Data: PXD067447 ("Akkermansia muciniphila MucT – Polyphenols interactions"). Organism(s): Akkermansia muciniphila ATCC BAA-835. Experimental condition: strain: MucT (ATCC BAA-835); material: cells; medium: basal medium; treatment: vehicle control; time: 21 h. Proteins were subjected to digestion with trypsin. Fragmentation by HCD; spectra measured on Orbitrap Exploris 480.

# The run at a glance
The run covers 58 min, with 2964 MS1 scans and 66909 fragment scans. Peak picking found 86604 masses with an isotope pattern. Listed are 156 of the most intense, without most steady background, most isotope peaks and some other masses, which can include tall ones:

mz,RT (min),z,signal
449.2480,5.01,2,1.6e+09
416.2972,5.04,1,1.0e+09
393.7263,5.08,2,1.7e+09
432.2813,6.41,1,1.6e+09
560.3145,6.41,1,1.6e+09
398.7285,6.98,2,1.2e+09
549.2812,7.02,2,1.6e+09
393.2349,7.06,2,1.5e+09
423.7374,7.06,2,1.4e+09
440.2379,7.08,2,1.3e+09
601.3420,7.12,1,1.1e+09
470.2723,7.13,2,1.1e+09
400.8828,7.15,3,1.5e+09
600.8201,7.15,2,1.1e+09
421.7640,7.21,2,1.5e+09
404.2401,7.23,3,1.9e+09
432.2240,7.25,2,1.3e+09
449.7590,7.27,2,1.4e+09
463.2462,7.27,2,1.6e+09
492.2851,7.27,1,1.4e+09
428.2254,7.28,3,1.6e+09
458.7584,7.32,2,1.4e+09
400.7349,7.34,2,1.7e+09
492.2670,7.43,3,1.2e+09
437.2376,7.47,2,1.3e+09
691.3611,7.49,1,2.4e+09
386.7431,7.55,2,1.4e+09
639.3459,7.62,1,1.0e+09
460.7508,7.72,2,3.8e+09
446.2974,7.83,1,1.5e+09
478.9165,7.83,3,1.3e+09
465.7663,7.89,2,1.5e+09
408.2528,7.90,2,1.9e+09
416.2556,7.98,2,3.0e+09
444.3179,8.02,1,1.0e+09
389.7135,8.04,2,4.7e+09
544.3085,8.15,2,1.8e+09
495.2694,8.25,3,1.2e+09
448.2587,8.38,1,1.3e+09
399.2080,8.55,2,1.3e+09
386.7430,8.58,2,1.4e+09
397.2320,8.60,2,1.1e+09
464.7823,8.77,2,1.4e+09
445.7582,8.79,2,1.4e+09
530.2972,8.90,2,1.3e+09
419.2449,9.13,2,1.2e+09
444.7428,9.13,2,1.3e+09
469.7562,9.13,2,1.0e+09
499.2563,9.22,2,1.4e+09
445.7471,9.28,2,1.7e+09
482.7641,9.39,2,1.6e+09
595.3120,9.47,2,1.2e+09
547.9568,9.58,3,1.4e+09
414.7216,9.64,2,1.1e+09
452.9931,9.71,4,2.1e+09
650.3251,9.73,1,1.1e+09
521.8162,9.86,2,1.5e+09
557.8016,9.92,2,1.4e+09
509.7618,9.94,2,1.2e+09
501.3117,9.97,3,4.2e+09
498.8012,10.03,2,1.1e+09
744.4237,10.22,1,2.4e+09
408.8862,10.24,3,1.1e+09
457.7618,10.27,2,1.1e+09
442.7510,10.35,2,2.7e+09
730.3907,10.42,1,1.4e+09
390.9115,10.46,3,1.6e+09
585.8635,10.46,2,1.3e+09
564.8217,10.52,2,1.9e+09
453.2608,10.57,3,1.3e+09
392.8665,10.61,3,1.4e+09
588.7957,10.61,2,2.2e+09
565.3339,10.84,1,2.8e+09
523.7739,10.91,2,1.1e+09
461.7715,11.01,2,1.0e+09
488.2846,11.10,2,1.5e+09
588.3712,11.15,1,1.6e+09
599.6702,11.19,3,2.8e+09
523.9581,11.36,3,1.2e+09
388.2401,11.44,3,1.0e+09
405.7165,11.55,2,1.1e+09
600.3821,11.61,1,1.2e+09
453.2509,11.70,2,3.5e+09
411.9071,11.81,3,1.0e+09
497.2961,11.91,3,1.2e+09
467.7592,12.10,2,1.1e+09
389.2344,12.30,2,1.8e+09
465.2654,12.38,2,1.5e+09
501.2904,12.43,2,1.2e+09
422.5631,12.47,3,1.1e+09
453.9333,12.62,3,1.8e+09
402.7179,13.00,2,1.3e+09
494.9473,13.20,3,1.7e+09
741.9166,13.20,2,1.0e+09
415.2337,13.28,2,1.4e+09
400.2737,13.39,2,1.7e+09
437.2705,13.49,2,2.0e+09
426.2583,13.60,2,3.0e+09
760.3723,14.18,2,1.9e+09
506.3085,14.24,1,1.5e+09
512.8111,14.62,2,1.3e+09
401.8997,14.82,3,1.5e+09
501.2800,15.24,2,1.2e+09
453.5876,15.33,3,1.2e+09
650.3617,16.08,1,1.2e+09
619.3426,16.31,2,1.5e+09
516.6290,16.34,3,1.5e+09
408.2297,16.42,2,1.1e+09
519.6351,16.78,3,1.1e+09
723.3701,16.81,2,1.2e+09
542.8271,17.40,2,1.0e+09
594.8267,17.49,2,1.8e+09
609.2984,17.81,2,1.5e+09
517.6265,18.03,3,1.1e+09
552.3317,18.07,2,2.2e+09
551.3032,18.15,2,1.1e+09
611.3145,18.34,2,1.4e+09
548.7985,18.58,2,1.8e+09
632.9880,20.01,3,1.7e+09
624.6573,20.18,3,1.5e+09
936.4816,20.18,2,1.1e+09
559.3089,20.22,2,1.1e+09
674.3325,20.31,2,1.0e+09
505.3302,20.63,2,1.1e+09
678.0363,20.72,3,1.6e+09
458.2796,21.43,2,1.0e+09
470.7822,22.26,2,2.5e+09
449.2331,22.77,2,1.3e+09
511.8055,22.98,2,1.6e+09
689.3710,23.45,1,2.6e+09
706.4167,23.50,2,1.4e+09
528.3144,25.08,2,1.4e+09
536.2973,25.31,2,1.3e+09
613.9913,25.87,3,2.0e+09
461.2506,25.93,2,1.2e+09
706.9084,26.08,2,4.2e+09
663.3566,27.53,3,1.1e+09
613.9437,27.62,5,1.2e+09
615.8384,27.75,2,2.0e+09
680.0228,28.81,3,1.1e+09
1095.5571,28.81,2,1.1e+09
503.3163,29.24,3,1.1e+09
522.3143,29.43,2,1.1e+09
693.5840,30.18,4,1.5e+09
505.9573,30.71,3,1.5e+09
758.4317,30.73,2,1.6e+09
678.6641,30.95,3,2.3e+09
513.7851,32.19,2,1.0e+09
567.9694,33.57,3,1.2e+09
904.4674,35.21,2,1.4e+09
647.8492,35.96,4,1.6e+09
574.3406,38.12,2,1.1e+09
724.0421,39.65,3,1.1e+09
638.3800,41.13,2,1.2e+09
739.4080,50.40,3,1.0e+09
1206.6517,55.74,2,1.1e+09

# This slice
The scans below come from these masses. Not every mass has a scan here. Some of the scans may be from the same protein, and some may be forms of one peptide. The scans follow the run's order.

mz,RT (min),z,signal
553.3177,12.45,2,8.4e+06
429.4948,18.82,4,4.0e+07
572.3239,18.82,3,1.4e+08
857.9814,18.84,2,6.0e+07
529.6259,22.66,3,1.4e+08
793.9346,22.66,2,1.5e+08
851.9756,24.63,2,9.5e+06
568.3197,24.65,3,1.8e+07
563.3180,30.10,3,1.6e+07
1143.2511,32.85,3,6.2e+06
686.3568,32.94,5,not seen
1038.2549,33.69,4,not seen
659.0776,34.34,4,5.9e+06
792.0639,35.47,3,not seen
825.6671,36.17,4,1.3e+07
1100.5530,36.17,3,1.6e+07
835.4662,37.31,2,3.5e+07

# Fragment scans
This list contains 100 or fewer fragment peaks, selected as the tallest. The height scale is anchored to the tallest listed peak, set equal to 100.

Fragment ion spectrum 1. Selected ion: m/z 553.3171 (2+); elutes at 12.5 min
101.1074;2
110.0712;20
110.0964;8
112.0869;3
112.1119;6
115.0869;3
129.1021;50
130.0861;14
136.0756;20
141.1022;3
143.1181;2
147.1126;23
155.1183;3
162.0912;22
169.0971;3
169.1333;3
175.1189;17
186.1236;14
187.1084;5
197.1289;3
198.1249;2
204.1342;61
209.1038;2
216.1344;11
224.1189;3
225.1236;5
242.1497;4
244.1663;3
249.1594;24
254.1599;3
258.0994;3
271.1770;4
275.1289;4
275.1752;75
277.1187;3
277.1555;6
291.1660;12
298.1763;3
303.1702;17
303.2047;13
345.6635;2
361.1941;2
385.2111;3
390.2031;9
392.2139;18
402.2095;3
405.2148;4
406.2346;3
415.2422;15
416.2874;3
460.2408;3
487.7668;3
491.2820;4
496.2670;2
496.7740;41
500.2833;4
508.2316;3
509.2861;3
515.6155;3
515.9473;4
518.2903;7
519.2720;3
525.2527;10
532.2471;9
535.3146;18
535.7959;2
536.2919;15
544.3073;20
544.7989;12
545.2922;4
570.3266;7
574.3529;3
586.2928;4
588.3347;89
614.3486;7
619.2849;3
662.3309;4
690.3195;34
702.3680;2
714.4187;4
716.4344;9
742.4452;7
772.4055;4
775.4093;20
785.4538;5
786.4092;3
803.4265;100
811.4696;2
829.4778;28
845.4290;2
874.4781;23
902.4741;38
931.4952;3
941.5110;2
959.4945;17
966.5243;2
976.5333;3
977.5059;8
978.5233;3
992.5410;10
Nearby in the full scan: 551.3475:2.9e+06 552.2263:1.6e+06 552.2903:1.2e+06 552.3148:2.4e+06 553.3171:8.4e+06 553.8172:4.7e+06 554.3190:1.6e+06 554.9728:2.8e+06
Peptide candidates: no peptide assigned

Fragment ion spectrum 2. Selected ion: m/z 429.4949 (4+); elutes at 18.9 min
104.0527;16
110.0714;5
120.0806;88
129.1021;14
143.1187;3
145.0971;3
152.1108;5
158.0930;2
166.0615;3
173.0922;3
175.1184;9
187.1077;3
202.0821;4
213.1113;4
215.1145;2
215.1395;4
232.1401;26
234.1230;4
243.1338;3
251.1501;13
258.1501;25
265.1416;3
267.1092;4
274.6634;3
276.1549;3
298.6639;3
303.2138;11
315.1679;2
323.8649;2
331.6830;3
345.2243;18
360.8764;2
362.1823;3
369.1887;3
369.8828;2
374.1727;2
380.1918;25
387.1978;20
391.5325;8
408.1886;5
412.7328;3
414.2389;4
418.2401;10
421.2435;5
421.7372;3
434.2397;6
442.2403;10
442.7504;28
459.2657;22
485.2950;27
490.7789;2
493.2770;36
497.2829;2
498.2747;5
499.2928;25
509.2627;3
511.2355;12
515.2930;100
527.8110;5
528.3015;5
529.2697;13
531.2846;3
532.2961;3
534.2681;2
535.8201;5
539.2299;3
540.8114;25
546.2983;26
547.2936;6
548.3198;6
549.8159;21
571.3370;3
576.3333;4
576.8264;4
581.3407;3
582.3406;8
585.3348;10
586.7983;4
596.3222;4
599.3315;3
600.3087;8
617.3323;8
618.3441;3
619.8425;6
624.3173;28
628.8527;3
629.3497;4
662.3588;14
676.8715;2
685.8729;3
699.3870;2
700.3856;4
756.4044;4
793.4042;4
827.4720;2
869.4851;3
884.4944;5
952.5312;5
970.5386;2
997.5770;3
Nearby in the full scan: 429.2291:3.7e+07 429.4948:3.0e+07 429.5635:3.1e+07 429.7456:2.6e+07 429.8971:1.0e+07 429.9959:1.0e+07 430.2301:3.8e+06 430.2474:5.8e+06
Peptide candidates:
- KGLGSRVEGITASNLGR: 99%
From: Uncharacterized protein (Amuc_0464, B2UNJ0)
Matched peaks: 158.0930 [y1-NH3] | 175.1184 [y1] | 215.1145 [y2-NH3] | 232.1401 [y2] | 265.1416 [y5-NH3^2+] | 315.1679 [int. SNL] | 345.2243 [y3] | 414.2389 [b8^2+] | 434.2397 [b9-NH3^2+] | 442.2403 [y4-NH3] | 442.7504 [b9^2+] | 459.2657 [y4] | 490.7789 [b10-NH3^2+] | 499.2928 [b10^2+] | 529.2697 [y5-NH3] | 540.8114 [b11-H2O^2+] | 546.2983 [y5] | 549.8159 [b11^2+] | 576.3333 [b12-H2O^2+] | 576.8264 [b12-NH3^2+] | 582.3406 [b6-NH3] | 585.3348 [b12^2+] | 600.3087 [y6-NH3] | 617.3323 [y6] | 619.8425 [b13-H2O^2+] | 628.8527 [b13^2+] | 629.3497 [b13^2+ M+1] | 676.8715 [b14-H2O^2+] | 685.8729 [b14^2+] | 827.4720 [b8] | 884.4944 [b9] | 997.5770 [b10]
Further peaks fit a co-eluting peptide: LHELMFPDRK/3 at m/z 429.23, with 251.1501 [b2] | 303.2138 [y2] | 380.1918 [b3] | 418.2401 [y3] | 493.2770 [b4] | 515.2930 [y4] | 624.3173 [b5] | 662.3588 [y5] | 793.4042 [y6]

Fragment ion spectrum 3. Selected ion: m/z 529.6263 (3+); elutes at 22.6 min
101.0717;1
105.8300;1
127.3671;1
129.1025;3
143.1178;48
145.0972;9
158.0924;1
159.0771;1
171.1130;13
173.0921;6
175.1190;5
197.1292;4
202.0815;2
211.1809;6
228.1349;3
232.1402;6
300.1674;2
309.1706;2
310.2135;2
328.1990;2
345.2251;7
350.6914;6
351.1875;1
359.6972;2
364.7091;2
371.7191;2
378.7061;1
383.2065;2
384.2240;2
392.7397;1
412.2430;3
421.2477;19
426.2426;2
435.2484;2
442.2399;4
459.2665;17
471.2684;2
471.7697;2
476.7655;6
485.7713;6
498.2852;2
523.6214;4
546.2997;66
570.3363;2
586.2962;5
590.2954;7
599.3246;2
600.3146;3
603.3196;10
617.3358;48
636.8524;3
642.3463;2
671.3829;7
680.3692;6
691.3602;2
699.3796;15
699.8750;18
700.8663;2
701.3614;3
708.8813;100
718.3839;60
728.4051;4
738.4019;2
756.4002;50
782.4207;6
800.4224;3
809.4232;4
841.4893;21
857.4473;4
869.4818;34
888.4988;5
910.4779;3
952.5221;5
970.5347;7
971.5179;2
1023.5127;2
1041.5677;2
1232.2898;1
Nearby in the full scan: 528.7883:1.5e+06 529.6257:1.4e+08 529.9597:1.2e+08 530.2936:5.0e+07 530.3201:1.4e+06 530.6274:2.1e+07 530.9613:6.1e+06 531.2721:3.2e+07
Against scan 2, this peptide measures about 128.09 Da lighter. Shared peaks include scan 2's y1, y2, y3, y4, y5 and y6. Moved by the same mass, divided by the ion's charge: scan 2's b8 to 699.3796 (b7 here), b9 to 756.4002 (b8 here), b9^2+ to 378.7061 (b8^2+ here), b10 to 869.4818 (b9 here), b10^2+ to 435.2484 (b9^2+ here).
Peptide candidates:
- GLGSRVEGITASNLGR: 99%
From: Uncharacterized protein (Amuc_0464, B2UNJ0)
Matched peaks: 143.1178 [a2] | 145.0972 [int. TA-CO] | 158.0924 [y1-NH3] | 159.0771 [int. AS] | 171.1130 [b2] | 173.0921 [int. TA] | 175.1190 [y1] | 202.0815 [int. SN] | 228.1349 [b3] | 232.1402 [y2] | 300.1674 [y6-H2O^2+] | 309.1706 [y6^2+] | 328.1990 [y3-NH3] | 345.2251 [y3] | 350.6914 [y7-H2O^2+] | 351.1875 [y7-NH3^2+] | 359.6972 [y7^2+] | 378.7061 [b8^2+] | 426.2426 [b9-H2O^2+] | 435.2484 [b9^2+] | 442.2399 [y4-NH3] | 459.2665 [y4] | 471.2684 [b5] | 476.7655 [b10-H2O^2+] | 485.7713 [b10^2+] | 523.6214 [precursor-H2O^3+] | 546.2997 [y5] | 570.3363 [b6] | 599.3246 [y6-H2O] | 600.3146 [y6-NH3] | 617.3358 [y6] | 636.8524 [y12^2+] | 671.3829 [a7] | 680.3692 [y13^2+] | 699.3796 [b7] | 699.8750 [y14-H2O^2+] | 701.3614 [y7-NH3] | 708.8813 [y14^2+] | 718.3839 [y7] | 728.4051 [a8] | 756.4002 [b8] | 841.4893 [a9] | 869.4818 [b9] | 888.4988 [y9] | 952.5221 [b10-H2O] | 970.5347 [b10] | 1041.5677 [b11]

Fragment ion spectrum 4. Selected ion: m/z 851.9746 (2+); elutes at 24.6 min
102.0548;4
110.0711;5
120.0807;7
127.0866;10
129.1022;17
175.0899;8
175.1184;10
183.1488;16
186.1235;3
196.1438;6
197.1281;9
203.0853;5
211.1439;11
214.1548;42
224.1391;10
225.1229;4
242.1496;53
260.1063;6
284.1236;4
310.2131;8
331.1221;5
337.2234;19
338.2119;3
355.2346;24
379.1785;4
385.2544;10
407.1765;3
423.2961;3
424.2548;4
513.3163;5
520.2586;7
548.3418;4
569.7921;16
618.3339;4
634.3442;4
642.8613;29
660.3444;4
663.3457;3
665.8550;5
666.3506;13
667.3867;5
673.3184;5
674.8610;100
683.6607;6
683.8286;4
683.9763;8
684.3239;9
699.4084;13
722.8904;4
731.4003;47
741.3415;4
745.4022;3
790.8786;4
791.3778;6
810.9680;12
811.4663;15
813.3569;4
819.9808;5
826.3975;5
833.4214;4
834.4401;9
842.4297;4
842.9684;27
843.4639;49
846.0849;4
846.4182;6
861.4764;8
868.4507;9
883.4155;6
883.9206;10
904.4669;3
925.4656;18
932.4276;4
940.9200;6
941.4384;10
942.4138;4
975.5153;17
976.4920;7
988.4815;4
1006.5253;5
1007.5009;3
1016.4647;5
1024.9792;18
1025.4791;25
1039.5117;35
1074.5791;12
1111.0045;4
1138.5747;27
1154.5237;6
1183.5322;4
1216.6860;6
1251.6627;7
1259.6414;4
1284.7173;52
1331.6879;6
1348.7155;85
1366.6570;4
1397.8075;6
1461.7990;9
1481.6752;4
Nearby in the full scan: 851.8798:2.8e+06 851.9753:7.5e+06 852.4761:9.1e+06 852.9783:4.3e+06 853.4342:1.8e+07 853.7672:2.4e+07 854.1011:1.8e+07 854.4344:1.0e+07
Peptide candidates:
- QILPIVNGHAM[Oxidation]QPLR: 99%
From: Uncharacterized protein (Amuc_0464, B2UNJ0)
Matched peaks: 110.0711 [imm(H)] | 175.1184 [y1] | 183.1488 [int. LP-CO] | 211.1439 [int. LP] | 214.1548 [a2] | 224.1391 [b2-H2O] | 225.1229 [b2-NH3] | 242.1496 [b2] | 310.2131 [int. PIV] | 337.2234 [b3-H2O] | 338.2119 [b3-NH3] | 355.2346 [b3] | 385.2544 [y3] | 423.2961 [int. LPIV] | 424.2548 [int. PIVN] | 513.3163 [y4] | 520.2586 [y9^2+] | 548.3418 [b5-NH3] | 569.7921 [y10^2+] | 618.3339 [int. PIVNGH] | 642.8613 [y12-CH4SO^2+] | 660.3444 [y5] | 666.3506 [y12-NH3^2+] | 667.3867 [y6-CH4SO] | 674.8610 [y12^2+] | 722.8904 [y13-NH3^2+] | 819.9808 [precursor-CH4SO^2+] | 842.9684 [precursor-H2O^2+] | 843.4639 [precursor-NH3^2+] | 868.4507 [y7] | 925.4656 [y8] | 975.5153 [y9-CH4SO] | 1039.5117 [y9] | 1074.5791 [y10-CH4SO] | 1138.5747 [y10] | 1251.6627 [y11] | 1284.7173 [y12-CH4SO] | 1331.6879 [y12-NH3] | 1348.7155 [y12] | 1397.8075 [y13-CH4SO] | 1461.7990 [y13]
Further peaks fit a co-eluting peptide: AMGFATATSEESGNPADNAVDGDKSTRWCAASGK/4 at m/z 851.38, with 203.0853 [b2] | 260.1063 [b3] | 407.1765 [b4] | 1366.6570 [y13] | 1481.6752 [y14]

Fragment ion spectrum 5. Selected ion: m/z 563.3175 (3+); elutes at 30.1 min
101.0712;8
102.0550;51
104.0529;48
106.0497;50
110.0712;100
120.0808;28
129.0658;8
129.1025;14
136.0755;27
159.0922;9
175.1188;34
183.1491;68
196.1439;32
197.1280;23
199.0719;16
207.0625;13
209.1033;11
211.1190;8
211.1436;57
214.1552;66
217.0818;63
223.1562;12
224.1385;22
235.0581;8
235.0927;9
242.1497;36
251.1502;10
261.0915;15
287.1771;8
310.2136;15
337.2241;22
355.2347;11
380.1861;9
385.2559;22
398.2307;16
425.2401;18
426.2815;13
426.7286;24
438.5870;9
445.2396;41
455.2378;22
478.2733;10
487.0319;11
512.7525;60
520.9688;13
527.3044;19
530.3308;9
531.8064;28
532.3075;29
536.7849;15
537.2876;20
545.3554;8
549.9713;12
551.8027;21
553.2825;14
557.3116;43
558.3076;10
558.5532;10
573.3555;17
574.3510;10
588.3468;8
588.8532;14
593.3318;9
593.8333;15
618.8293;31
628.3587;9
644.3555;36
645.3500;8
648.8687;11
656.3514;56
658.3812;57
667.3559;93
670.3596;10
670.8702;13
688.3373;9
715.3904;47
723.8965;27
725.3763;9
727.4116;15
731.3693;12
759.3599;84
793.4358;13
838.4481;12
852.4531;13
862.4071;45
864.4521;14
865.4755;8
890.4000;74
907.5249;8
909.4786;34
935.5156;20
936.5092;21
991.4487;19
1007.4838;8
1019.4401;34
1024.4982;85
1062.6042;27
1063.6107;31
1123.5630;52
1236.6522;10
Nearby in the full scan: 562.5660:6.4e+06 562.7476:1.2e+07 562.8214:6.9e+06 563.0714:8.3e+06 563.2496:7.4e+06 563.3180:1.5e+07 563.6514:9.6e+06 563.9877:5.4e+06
Against scan 4, this peptide measures about 15.00 Da lighter. The peaks in common include that scan's b2, b3, y1 and y3. Shifted by that mass, divided by the ion's charge: scan 4's y9 to 1024.4982, y9^2+ to 512.7525, y10 to 1123.5630, y11 to 1236.6522, y12^2+ to 667.3559.
Peptide candidates:
- QILPIVN[Deamidated]GHAMQPLR: 99%
From: Uncharacterized protein (Amuc_0464, B2UNJ0)
Matched peaks: 101.0712 [a1] | 104.0529 [imm(M)] | 110.0712 [imm(H)] | 175.1188 [y1] | 214.1552 [a2] | 224.1385 [b2-H2O] | 242.1497 [b2] | 310.2136 [int. PIV] | 337.2241 [b3-H2O] | 355.2347 [b3] | 385.2559 [y3] | 425.2401 [int. PIVN[Deamidated]] | 426.7286 [y7^2+] | 445.2396 [y12^3+] | 455.2378 [y8^2+] | 478.2733 [b9-H2O^2+] | 512.7525 [y9^2+] | 557.3116 [precursor-H2O^3+] | 618.8293 [y11^2+] | 644.3555 [y5] | 667.3559 [y12^2+] | 715.3904 [y6] | 723.8965 [y13^2+] | 852.4531 [y7] | 909.4786 [y8] | 1024.4982 [y9] | 1123.5630 [y10] | 1236.6522 [y11]

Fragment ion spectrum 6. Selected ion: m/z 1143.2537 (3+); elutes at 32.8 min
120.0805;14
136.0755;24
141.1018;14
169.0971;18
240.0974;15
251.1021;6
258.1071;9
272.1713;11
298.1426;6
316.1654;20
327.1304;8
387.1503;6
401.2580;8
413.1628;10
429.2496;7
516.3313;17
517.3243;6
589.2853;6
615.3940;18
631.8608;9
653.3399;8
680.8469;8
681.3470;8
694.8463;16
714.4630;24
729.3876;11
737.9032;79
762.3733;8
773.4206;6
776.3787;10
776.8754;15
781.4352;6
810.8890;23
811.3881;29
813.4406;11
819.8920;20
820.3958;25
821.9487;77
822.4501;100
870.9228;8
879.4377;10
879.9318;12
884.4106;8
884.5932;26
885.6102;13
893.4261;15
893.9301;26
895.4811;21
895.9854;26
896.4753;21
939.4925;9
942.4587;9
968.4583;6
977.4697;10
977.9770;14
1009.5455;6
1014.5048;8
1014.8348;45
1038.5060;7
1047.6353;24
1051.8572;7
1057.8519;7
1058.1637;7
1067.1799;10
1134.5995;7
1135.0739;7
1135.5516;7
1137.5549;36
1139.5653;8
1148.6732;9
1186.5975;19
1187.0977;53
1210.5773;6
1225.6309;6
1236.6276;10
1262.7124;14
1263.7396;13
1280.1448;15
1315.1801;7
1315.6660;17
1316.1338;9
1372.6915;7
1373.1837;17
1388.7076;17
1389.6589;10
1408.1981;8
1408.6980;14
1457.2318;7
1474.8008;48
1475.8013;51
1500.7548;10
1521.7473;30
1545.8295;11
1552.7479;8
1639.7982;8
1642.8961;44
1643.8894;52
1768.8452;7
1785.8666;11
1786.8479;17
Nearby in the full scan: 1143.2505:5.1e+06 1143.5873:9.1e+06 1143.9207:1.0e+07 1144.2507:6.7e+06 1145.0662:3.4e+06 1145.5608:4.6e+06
Peptide candidates:
- APFISHKDIESYYSFPAPDNTYGIVVNVRK: 99%
From: Uncharacterized protein (Amuc_0464, B2UNJ0)
Matched peaks: 120.0805 [imm(F)] | 136.0755 [imm(Y)] | 141.1018 [a2] | 169.0971 [b2] | 251.1021 [int. SY] | 316.1654 [b3] | 327.1304 [int. PDN] | 429.2496 [b4] | 516.3313 [y4] | 615.3940 [y5] | 631.8608 [y11^2+] | 653.3399 [b6] | 694.8463 [b12^2+] | 714.4630 [y6] | 729.3876 [y13-NH3^2+] | 737.9032 [y13^2+] | 773.4206 [y14^2+] | 776.3787 [b13^2+] | 776.8754 [b13^2+ M+1] | 781.4352 [b7] | 810.8890 [b14-H2O^2+] | 811.3881 [b14-NH3^2+] | 813.4406 [y15-NH3^2+] | 819.8920 [b14^2+] | 820.3958 [b14^2+ M+1] | 821.9487 [y15^2+] | 822.4501 [y15^2+ M+1] | 879.4377 [b8-NH3] | 884.4106 [b15-H2O^2+] | 893.4261 [b15^2+] | 893.9301 [b15^2+ M+1] | 895.4811 [y16^2+] | 895.9854 [y16^2+ M+1] | 968.4583 [b17-H2O^2+] | 977.4697 [b17^2+] | 977.9770 [b17^2+ M+1] | 1009.5455 [b9] | 1047.6353 [y9] | 1148.6732 [y10] | 1225.6309 [b11] | 1262.7124 [y11] | 1474.8008 [y13] | 1475.8013 [y13 M+1] | 1545.8295 [y14] | 1642.8961 [y15] | 1643.8894 [y15 M+1] | 1785.8666 [b15]

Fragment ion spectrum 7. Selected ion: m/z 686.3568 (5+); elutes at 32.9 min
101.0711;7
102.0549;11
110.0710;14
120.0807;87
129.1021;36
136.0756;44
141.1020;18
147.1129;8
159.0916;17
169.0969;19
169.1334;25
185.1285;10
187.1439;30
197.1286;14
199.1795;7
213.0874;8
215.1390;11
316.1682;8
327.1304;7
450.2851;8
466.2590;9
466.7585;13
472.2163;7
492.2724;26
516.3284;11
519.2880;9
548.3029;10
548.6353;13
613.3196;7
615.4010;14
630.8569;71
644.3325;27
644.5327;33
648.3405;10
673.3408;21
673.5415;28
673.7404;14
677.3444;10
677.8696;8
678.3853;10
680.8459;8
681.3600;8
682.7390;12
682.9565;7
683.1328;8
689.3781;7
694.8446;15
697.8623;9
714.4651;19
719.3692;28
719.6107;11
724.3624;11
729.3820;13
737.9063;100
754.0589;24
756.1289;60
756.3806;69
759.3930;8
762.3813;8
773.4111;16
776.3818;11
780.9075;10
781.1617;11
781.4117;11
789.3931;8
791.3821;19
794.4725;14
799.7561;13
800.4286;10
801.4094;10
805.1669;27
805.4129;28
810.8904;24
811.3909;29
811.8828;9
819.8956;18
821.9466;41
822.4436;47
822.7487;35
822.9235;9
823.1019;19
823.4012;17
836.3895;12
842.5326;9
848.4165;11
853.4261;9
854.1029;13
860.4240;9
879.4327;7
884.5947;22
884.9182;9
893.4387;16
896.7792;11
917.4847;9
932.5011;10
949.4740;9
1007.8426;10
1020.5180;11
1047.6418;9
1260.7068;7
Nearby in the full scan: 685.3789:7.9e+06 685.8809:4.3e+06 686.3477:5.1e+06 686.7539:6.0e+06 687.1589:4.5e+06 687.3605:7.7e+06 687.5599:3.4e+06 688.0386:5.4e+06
Same neutral mass as scan 6, at another charge and at about the same time. The peaks in common include that scan's b15^2+, y4, y5, y6, y9, y13^2+, y14^2+ and y15^2+.
Peptide candidates:
- APFISHKDIESYYSFPAPDNTYGIVVNVRK: 90%
From: Uncharacterized protein (Amuc_0464, B2UNJ0)
Matched peaks: 102.0549 [imm(E)] | 110.0710 [imm(H)] | 120.0807 [imm(F)] | 129.1021 [y1-H2O] | 136.0756 [imm(Y)] | 141.1020 [a2] | 147.1129 [y1] | 169.0969 [b2] | 316.1682 [b3] | 327.1304 [int. PDN] | 492.2724 [y13^3+] | 516.3284 [y4] | 548.3029 [y15^3+] | 548.6353 [y15^3+ M+1] | 613.3196 [b11^2+] | 615.4010 [y5] | 682.7390 [precursor-H2O^5+] | 682.9565 [precursor-NH3^5+] | 689.3781 [y12^2+] | 694.8446 [b12^2+] | 714.4651 [y6] | 729.3820 [y13-NH3^2+] | 737.9063 [y13^2+] | 773.4111 [y14^2+] | 776.3818 [b13^2+] | 810.8904 [b14-H2O^2+] | 811.3909 [b14-NH3^2+] | 819.8956 [b14^2+] | 821.9466 [y15^2+] | 822.4436 [y15^2+ M+1] | 879.4327 [b8-NH3] | 884.9182 [b15-NH3^2+] | 893.4387 [b15^2+] | 1020.5180 [y18^2+] | 1047.6418 [y9]

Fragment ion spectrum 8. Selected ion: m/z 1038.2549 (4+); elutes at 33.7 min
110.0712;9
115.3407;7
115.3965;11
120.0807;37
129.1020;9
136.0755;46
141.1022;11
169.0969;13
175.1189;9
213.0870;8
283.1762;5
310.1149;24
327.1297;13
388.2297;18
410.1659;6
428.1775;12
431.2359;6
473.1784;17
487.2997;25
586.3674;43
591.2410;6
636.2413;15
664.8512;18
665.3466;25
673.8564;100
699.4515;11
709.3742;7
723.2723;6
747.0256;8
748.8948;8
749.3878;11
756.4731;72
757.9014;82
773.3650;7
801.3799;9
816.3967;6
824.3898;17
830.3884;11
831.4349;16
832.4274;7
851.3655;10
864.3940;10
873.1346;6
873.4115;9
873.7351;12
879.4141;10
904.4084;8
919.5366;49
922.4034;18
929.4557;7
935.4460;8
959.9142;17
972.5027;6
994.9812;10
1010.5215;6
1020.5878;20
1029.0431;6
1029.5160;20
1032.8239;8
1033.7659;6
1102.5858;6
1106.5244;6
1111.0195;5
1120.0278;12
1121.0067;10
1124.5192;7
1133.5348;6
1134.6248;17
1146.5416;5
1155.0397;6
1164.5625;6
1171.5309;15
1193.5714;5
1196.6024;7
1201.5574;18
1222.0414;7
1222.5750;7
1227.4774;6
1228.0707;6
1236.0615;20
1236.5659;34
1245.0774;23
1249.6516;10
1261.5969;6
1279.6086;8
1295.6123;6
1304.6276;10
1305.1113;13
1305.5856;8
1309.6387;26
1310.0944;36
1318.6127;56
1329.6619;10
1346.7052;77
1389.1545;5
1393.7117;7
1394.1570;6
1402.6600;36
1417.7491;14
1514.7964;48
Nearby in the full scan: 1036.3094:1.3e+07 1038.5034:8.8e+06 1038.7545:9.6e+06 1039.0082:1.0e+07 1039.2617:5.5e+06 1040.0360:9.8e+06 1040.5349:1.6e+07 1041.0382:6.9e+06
Peptide candidates:
- DGHYYSKAPFISHKDIESYYSFPAPDNTYGIVVNVR: 99%
From: Uncharacterized protein (Amuc_0464, B2UNJ0)
Matched peaks: 110.0712 [imm(H)] | 120.0807 [imm(F)] | 136.0755 [imm(Y)] | 141.1022 [int. AP-CO] | 169.0969 [int. AP] | 175.1189 [y1] | 213.0870 [int. PD] | 310.1149 [b3] | 327.1297 [int. PDN] | 388.2297 [y3] | 428.1775 [int. PDNT] | 473.1784 [b4] | 487.2997 [y4] | 586.3674 [y5] | 591.2410 [int. PDNTY] | 636.2413 [b5] | 664.8512 [y12-H2O^2+] | 665.3466 [y12-NH3^2+] | 673.8564 [y12^2+] | 699.4515 [y6] | 709.3742 [y13^2+] | 723.2723 [b6] | 747.0256 [b19^3+] | 748.8948 [y14-H2O^2+] | 749.3878 [y14-NH3^2+] | 756.4731 [y7] | 757.9014 [y14^2+] | 801.3799 [b20^3+] | 816.3967 [b14^2+] | 830.3884 [b21^3+] | 831.4349 [y15^2+] | 851.3655 [b7] | 879.4141 [b22^3+] | 919.5366 [y8] | 922.4034 [b8] | 935.4460 [b24^3+] | 994.9812 [b17^2+] | 1020.5878 [y9] | 1033.7659 [precursor-H2O^4+] | 1111.0195 [b19-H2O^2+] | 1120.0278 [b19^2+] | 1134.6248 [y10] | 1201.5574 [b20^2+] | 1236.0615 [b21-H2O^2+] | 1236.5659 [b21-NH3^2+] | 1245.0774 [b21^2+] | 1249.6516 [y11] | 1261.5969 [b11-H2O] | 1279.6086 [b11] | 1310.0944 [b22-NH3^2+] | 1318.6127 [b22^2+] | 1346.7052 [y12] | 1394.1570 [b24-NH3^2+] | 1402.6600 [b24^2+] | 1417.7491 [y13] | 1514.7964 [y14]

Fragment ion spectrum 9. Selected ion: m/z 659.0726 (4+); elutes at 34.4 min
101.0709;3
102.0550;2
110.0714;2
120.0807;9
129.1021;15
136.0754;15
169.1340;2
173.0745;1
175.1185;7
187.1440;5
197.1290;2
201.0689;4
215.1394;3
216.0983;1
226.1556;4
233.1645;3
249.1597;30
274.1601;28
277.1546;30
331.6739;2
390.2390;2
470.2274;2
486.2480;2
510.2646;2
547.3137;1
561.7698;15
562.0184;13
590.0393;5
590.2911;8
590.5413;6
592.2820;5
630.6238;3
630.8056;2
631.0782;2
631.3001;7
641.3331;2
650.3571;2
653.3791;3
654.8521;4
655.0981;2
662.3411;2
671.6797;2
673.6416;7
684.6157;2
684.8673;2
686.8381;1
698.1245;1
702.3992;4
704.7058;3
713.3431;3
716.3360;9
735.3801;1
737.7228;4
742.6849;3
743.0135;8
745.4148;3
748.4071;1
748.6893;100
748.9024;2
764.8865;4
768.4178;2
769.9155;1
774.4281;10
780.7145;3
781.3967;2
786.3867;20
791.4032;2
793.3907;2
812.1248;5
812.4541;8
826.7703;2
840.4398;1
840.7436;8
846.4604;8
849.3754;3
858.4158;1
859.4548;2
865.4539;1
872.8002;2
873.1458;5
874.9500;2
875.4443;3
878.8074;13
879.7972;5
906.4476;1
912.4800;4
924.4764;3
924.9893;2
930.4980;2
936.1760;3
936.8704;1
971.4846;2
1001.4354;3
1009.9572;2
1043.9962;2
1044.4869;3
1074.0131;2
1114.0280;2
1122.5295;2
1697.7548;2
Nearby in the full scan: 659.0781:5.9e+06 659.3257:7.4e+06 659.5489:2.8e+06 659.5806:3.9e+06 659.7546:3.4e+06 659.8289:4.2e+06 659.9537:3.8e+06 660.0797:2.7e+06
Peptide candidates:
- IYLPKEDMDRFGYTLEDLRCR: 90%
From: Squalene/phytoene synthase (Amuc_1464, B2UL13)
Matched peaks: 102.0550 [imm(E)] | 120.0807 [imm(F)] | 136.0754 [imm(Y)] | 175.1185 [y1] | 187.1440 [int. TL-CO] | 197.1290 [int. TL-H2O] | 215.1394 [int. TL] | 226.1556 [int. PK] | 249.1597 [a2] | 274.1601 [y4^2+] | 277.1546 [b2] | 331.6739 [y5^2+] | 390.2390 [b3] | 470.2274 [int. PKED] | 510.2646 [y12^3+] | 547.3137 [y4] | 561.7698 [y18^4+] | 562.0184 [y18^4+ M+1] | 590.0393 [y19^4+] | 590.2911 [y19^4+ M+1] | 590.5413 [y19^4+ M+2] | 592.2820 [y14^3+] | 630.6238 [y15^3+] | 630.8056 [y20^4+] | 662.3411 [y5] | 673.6416 [y16^3+] | 686.8381 [y11^2+] | 716.3360 [y17^3+] | 748.6893 [y18^3+] | 764.8865 [y12^2+] | 786.3867 [y19^3+] | 840.7436 [y20^3+] | 859.4548 [b7] | 1001.4354 [y16-NH3^2+] | 1009.9572 [y16^2+] | 1043.9962 [b17^2+] | 1074.0131 [y17^2+] | 1114.0280 [y18-NH3^2+] | 1122.5295 [y18^2+]

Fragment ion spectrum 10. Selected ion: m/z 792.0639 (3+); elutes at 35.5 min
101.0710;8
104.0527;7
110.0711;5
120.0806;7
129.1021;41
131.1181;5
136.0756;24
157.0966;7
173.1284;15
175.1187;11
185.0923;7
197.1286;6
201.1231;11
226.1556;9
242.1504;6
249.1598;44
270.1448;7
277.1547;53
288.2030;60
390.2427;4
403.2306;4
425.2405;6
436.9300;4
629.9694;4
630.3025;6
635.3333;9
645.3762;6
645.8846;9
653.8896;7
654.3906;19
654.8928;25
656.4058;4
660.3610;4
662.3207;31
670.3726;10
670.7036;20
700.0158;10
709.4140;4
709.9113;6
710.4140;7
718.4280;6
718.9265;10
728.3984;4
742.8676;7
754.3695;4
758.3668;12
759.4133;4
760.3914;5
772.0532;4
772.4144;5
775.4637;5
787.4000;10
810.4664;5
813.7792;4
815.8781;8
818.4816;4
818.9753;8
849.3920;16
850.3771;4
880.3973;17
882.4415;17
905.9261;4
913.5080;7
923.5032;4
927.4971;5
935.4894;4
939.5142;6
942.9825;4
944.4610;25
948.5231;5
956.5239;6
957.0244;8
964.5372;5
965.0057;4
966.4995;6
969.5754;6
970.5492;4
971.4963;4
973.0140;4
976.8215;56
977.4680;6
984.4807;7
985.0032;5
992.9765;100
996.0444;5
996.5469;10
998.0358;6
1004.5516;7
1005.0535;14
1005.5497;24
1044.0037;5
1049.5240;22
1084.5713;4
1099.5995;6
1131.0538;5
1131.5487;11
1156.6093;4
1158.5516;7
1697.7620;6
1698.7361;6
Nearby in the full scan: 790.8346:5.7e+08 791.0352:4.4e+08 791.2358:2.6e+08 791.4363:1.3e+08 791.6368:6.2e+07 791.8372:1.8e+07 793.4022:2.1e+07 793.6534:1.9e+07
Compared with scan 9, this peptide measures about 259.09 Da lighter. Shared peaks include scan 9's b2, b3, b17^2+ and y1. Shifted by that mass, divided by the ion's charge: that scan's y12^2+ to 635.3333 (y10^2+ here), y16^2+ to 880.3973 (y14^2+ here), y17^2+ to 944.4610 (y15^2+ here), y18^2+ to 992.9765 (y16^2+ here), y18^3+ to 662.3207 (y16^3+ here).
Peptide candidates:
- IYLPKEDMDRFGYTLEDLR: 99%
From: Squalene/phytoene synthase (Amuc_1464, B2UL13)
Matched peaks: 104.0527 [imm(M)] | 120.0806 [imm(F)] | 136.0756 [imm(Y)] | 175.1187 [y1] | 249.1598 [a2] | 277.1547 [b2] | 288.2030 [y2] | 390.2427 [b3] | 403.2306 [y3] | 635.3333 [y10^2+] | 662.3207 [y16^3+] | 700.0158 [y17^3+] | 728.3984 [y6-H2O] | 754.3695 [y18^3+] | 758.3668 [y12^2+] | 815.8781 [y13^2+] | 880.3973 [y14^2+] | 944.4610 [y15^2+] | 966.4995 [y8] | 977.4680 [b16-H2O^2+] | 984.4807 [y16-NH3^2+] | 992.9765 [y16^2+] | 1044.0037 [b17^2+] | 1049.5240 [y17^2+] | 1131.0538 [y18^2+] | 1131.5487 [y18^2+ M+1]

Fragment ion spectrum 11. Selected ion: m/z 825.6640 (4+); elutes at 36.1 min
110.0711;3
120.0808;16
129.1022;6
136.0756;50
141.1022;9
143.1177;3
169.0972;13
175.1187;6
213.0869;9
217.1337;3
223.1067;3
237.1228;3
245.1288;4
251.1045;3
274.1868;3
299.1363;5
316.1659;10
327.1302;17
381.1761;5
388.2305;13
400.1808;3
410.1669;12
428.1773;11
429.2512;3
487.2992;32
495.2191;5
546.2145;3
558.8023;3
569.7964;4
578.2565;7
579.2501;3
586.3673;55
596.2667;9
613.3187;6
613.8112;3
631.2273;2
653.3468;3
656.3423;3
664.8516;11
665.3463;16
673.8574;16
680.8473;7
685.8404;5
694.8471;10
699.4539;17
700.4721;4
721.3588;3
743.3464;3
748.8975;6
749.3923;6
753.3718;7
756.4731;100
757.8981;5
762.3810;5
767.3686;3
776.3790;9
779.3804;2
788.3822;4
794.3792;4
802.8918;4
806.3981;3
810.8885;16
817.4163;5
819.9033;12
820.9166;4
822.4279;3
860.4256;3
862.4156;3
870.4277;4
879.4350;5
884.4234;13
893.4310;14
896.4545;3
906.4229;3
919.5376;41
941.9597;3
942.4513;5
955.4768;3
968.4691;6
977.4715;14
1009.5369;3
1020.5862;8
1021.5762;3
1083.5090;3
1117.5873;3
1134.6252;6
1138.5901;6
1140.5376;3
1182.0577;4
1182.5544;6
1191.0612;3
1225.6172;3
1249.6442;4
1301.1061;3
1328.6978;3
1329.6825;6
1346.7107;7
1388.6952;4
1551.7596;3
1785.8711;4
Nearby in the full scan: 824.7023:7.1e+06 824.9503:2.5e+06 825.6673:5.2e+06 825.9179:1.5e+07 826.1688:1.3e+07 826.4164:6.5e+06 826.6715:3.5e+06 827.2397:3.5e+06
Compared with scan 6, this peptide measures about 128.11 Da lighter. Recurring here: scan 6's b9, b11, b12^2+, b13^2+, b14^2+, b15, b15^2+ and b17^2+. Moved by the same mass, divided by the ion's charge: that scan's y9 to 919.5376 (y8 here), y11 to 1134.6252 (y10 here), y13 to 1346.7107 (y12 here), y13^2+ to 673.8574 (y12^2+ here), y15^2+ to 757.8981 (y14^2+ here).
Peptide candidates:
- APFISHKDIESYYSFPAPDNTYGIVVNVR: 99%
From: Uncharacterized protein (Amuc_0464, B2UNJ0)
Matched peaks: 110.0711 [imm(H)] | 120.0808 [imm(F)] | 136.0756 [imm(Y)] | 141.1022 [a2] | 169.0972 [b2] | 175.1187 [y1] | 213.0869 [int. PD] | 217.1337 [int. PF-CO] | 223.1067 [int. SY-CO] | 245.1288 [int. PF] | 251.1045 [int. SY] | 274.1868 [y2] | 316.1659 [b3] | 327.1302 [int. PDN] | 381.1761 [int. PAPD] | 388.2305 [y3] | 428.1773 [int. PDNT] | 429.2512 [b4] | 487.2992 [y4] | 495.2191 [int. PAPDN] | 558.8023 [y10-H2O^2+] | 569.7964 [b10^2+] | 586.3673 [y5] | 596.2667 [int. PAPDNT] | 613.3187 [b11^2+] | 653.3468 [b6] | 664.8516 [y12-H2O^2+] | 665.3463 [y12-NH3^2+] | 673.8574 [y12^2+] | 685.8404 [b12-H2O^2+] | 694.8471 [b12^2+] | 699.4539 [y6] | 748.8975 [y14-H2O^2+] | 749.3923 [y14-NH3^2+] | 756.4731 [y7] | 757.8981 [y14^2+] | 767.3686 [b13-H2O^2+] | 776.3790 [b13^2+] | 794.3792 [b21^3+] | 810.8885 [b14-H2O^2+] | 819.9033 [b14^2+] | 822.4279 [y15-H2O^2+] | 879.4350 [b8-NH3] | 884.4234 [b15-H2O^2+] | 893.4310 [b15^2+] | 896.4545 [b8] | 919.5376 [y8] | 941.9597 [b16^2+] | 968.4691 [b17-H2O^2+] | 977.4715 [b17^2+] | 1009.5369 [b9] | 1020.5862 [y9] | 1083.5090 [b19^2+] | 1117.5873 [y10-NH3] | 1134.6252 [y10] | 1138.5901 [b10] | 1140.5376 [b20^2+] | 1182.0577 [b21-H2O^2+] | 1182.5544 [b21-NH3^2+] | 1191.0612 [b21^2+] | 1225.6172 [b11] | 1249.6442 [y11] | 1301.1061 [b23^2+] | 1328.6978 [y12-H2O] | 1329.6825 [y12-NH3] | 1346.7107 [y12] | 1388.6952 [b12] | 1551.7596 [b13] | 1785.8711 [b15]

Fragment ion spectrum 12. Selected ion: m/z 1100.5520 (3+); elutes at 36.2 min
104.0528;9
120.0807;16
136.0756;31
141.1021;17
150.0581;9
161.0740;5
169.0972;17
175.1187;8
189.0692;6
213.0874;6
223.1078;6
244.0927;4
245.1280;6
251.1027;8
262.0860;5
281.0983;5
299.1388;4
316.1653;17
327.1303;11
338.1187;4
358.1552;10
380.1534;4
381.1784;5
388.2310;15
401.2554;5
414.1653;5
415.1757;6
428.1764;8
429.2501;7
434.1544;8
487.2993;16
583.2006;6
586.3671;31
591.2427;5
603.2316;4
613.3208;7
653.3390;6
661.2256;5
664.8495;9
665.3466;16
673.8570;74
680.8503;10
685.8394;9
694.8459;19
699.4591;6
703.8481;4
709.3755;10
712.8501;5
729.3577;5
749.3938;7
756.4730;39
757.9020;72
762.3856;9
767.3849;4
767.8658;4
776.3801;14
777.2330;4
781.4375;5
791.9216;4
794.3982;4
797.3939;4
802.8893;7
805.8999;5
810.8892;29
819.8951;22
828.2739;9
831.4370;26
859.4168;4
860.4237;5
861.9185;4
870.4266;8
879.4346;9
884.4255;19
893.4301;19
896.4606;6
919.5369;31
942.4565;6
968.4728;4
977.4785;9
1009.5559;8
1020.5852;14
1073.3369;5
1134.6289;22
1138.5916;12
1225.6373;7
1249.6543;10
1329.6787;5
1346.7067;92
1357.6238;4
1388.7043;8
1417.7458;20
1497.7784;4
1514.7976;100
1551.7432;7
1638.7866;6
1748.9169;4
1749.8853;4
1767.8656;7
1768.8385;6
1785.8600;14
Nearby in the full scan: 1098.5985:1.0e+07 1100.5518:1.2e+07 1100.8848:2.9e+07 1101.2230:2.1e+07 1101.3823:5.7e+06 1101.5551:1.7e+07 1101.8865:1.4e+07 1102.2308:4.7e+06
The same neutral mass as scan 11, in a different charge state and at about the same time. Shared peaks include that scan's y7, y8, y9, y10, y11, y12, y12^2+ and y14^2+.
Peptide candidates:
- APFISHKDIESYYSFPAPDNTYGIVVNVR: 99%
From: Uncharacterized protein (Amuc_0464, B2UNJ0)
Matched peaks: 120.0807 [imm(F)] | 136.0756 [imm(Y)] | 141.1021 [a2] | 169.0972 [b2] | 175.1187 [y1] | 213.0874 [int. PD] | 223.1078 [int. SY-CO] | 245.1280 [int. PF] | 251.1027 [int. SY] | 316.1653 [b3] | 327.1303 [int. PDN] | 381.1784 [int. PAPD] | 388.2310 [y3] | 401.2554 [a4] | 414.1653 [int. SYY] | 428.1764 [int. PDNT] | 429.2501 [b4] | 487.2993 [y4] | 586.3671 [y5] | 591.2427 [int. PDNTY] | 613.3208 [b11^2+] | 653.3390 [b6] | 664.8495 [y12-H2O^2+] | 665.3466 [y12-NH3^2+] | 673.8570 [y12^2+] | 685.8394 [b12-H2O^2+] | 694.8459 [b12^2+] | 699.4591 [y6] | 709.3755 [y13^2+] | 749.3938 [y14-NH3^2+] | 756.4730 [y7] | 757.9020 [y14^2+] | 767.8658 [b13-NH3^2+] | 776.3801 [b13^2+] | 781.4375 [b7] | 810.8892 [b14-H2O^2+] | 819.8951 [b14^2+] | 831.4370 [y15^2+] | 879.4346 [b8-NH3] | 884.4255 [b15-H2O^2+] | 893.4301 [b15^2+] | 896.4606 [b8] | 919.5369 [y8] | 968.4728 [b17-H2O^2+] | 977.4785 [b17^2+] | 1009.5559 [b9] | 1020.5852 [y9] | 1134.6289 [y10] | 1138.5916 [b10] | 1249.6543 [y11] | 1329.6787 [y12-NH3] | 1346.7067 [y12] | 1417.7458 [y13] | 1497.7784 [y14-NH3] | 1514.7976 [y14] | 1551.7432 [b13] | 1638.7866 [b14] | 1768.8385 [b15-NH3] | 1785.8600 [b15]

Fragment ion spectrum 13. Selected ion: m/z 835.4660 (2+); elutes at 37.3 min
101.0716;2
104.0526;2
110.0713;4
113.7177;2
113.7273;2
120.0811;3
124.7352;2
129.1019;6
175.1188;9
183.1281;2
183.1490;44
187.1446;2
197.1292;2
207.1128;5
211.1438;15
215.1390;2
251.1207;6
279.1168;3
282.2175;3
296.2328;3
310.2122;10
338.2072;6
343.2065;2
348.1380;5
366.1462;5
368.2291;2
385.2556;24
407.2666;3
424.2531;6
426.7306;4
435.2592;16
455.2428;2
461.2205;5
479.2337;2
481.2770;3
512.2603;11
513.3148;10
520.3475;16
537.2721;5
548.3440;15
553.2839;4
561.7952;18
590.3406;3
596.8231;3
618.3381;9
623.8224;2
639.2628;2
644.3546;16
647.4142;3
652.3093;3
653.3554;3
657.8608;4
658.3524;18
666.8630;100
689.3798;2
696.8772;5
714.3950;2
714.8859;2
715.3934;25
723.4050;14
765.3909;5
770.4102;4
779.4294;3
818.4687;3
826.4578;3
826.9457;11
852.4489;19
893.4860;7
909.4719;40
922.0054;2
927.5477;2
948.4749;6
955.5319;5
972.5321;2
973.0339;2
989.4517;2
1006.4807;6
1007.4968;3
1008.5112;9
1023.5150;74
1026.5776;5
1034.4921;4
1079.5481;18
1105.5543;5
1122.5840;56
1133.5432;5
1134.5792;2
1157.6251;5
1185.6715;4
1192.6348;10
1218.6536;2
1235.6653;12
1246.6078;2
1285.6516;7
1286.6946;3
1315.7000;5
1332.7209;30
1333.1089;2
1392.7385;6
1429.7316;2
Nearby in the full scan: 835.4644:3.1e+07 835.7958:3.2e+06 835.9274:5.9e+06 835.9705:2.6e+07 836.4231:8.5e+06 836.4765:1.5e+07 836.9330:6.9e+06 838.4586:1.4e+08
Compared with scan 5, this peptide measures about 18.01 Da lighter. Shared peaks include that scan's y1, y3, y5, y6, y7, y7^2+, y8 and y8^2+.
Peptide candidates:
- [Gln->pyro-Glu]-QILPIVNGHAMQPLR: 99%
From: Uncharacterized protein (Amuc_0464, B2UNJ0)
Matched peaks: 101.0716 [imm(Q)] | 104.0526 [imm(M)] | 110.0713 [imm(H)] | 175.1188 [y1] | 183.1490 [int. LP-CO] | 197.1292 [a2] | 207.1128 [b2-H2O] | 211.1438 [int. LP] | 310.2122 [a3] | 338.2072 [b3] | 368.2291 [y3-NH3] | 385.2556 [y3] | 407.2666 [a4] | 424.2531 [int. PIVN] | 426.7306 [y7^2+] | 435.2592 [b4] | 455.2428 [y8^2+] | 481.2770 [int. PIVNG] | 512.2603 [y9^2+] | 513.3148 [y4] | 520.3475 [a5] | 548.3440 [b5] | 553.2839 [y10-NH3^2+] | 561.7952 [y10^2+] | 618.3381 [y11^2+] | 644.3546 [y5] | 647.4142 [b6] | 658.3524 [y12-NH3^2+] | 666.8630 [y12^2+] | 714.8859 [y13-NH3^2+] | 715.3934 [y6] | 723.4050 [y13^2+] | 818.4687 [b8] | 826.4578 [precursor-H2O^2+] | 826.9457 [precursor-NH3^2+] | 852.4489 [y7] | 909.4719 [y8] | 955.5319 [b9] | 1006.4807 [y9-NH3] | 1023.5150 [y9] | 1026.5776 [b10] | 1105.5543 [y10-NH3] | 1122.5840 [y10] | 1235.6653 [y11] | 1315.7000 [y12-NH3] | 1332.7209 [y12]
Further peaks fit a co-eluting peptide: MFSLLADKLDNTFR/2 at m/z 835.93, with 279.1168 [b2] | 366.1462 [b3] | 479.2337 [b4] | 652.3093 [y5] | 765.3909 [y6] | 893.4860 [y7] | 1008.5112 [y8] | 1079.5481 [y9] | 1134.5792 [b10] | 1192.6348 [y10] | 1392.7385 [y12]

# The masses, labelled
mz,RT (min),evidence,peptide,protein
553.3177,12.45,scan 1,unknown,-
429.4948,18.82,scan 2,KGLGSRVEGITASNLGR,Uncharacterized protein (B2UNJ0)
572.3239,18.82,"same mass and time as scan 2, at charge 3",KGLGSRVEGITASNLGR,Uncharacterized protein (B2UNJ0)
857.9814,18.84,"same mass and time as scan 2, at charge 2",KGLGSRVEGITASNLGR,Uncharacterized protein (B2UNJ0)
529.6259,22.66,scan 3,GLGSRVEGITASNLGR,Uncharacterized protein (B2UNJ0)
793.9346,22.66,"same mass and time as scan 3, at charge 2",GLGSRVEGITASNLGR,Uncharacterized protein (B2UNJ0)
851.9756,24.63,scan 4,QILPIVNGHAM[Oxidation]QPLR,Uncharacterized protein (B2UNJ0)
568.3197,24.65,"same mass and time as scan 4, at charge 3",QILPIVNGHAM[Oxidation]QPLR,Uncharacterized protein (B2UNJ0)
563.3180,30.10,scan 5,QILPIVN[Deamidated]GHAMQPLR,Uncharacterized protein (B2UNJ0)
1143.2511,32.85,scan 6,APFISHKDIESYYSFPAPDNTYGIVVNVRK,Uncharacterized protein (B2UNJ0)
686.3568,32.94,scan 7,APFISHKDIESYYSFPAPDNTYGIVVNVRK,Uncharacterized protein (B2UNJ0)
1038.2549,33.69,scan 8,DGHYYSKAPFISHKDIESYYSFPAPDNTYGIVVNVR,Uncharacterized protein (B2UNJ0)
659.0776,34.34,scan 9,IYLPKEDMDRFGYTLEDLRCR,Squalene/phytoene synthase (B2UL13)
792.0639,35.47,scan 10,IYLPKEDMDRFGYTLEDLR,Squalene/phytoene synthase (B2UL13)
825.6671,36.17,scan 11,APFISHKDIESYYSFPAPDNTYGIVVNVR,Uncharacterized protein (B2UNJ0)
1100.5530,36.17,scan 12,APFISHKDIESYYSFPAPDNTYGIVVNVR,Uncharacterized protein (B2UNJ0)
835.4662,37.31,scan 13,[Gln->pyro-Glu]-QILPIVNGHAMQPLR,Uncharacterized protein (B2UNJ0)

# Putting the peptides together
- Scans 2, 3, 4, 5, 6, 7, 8, 11, 12 and 13: 6 peptides of Uncharacterized protein (Amuc_0464, B2UNJ0). These scans cover residues 60-127 of its 209 residues.
- Scans 9 and 10: 2 peptides of Squalene/phytoene synthase (Amuc_1464, B2UL13). These scans cover residues 171-191 of its 311 residues.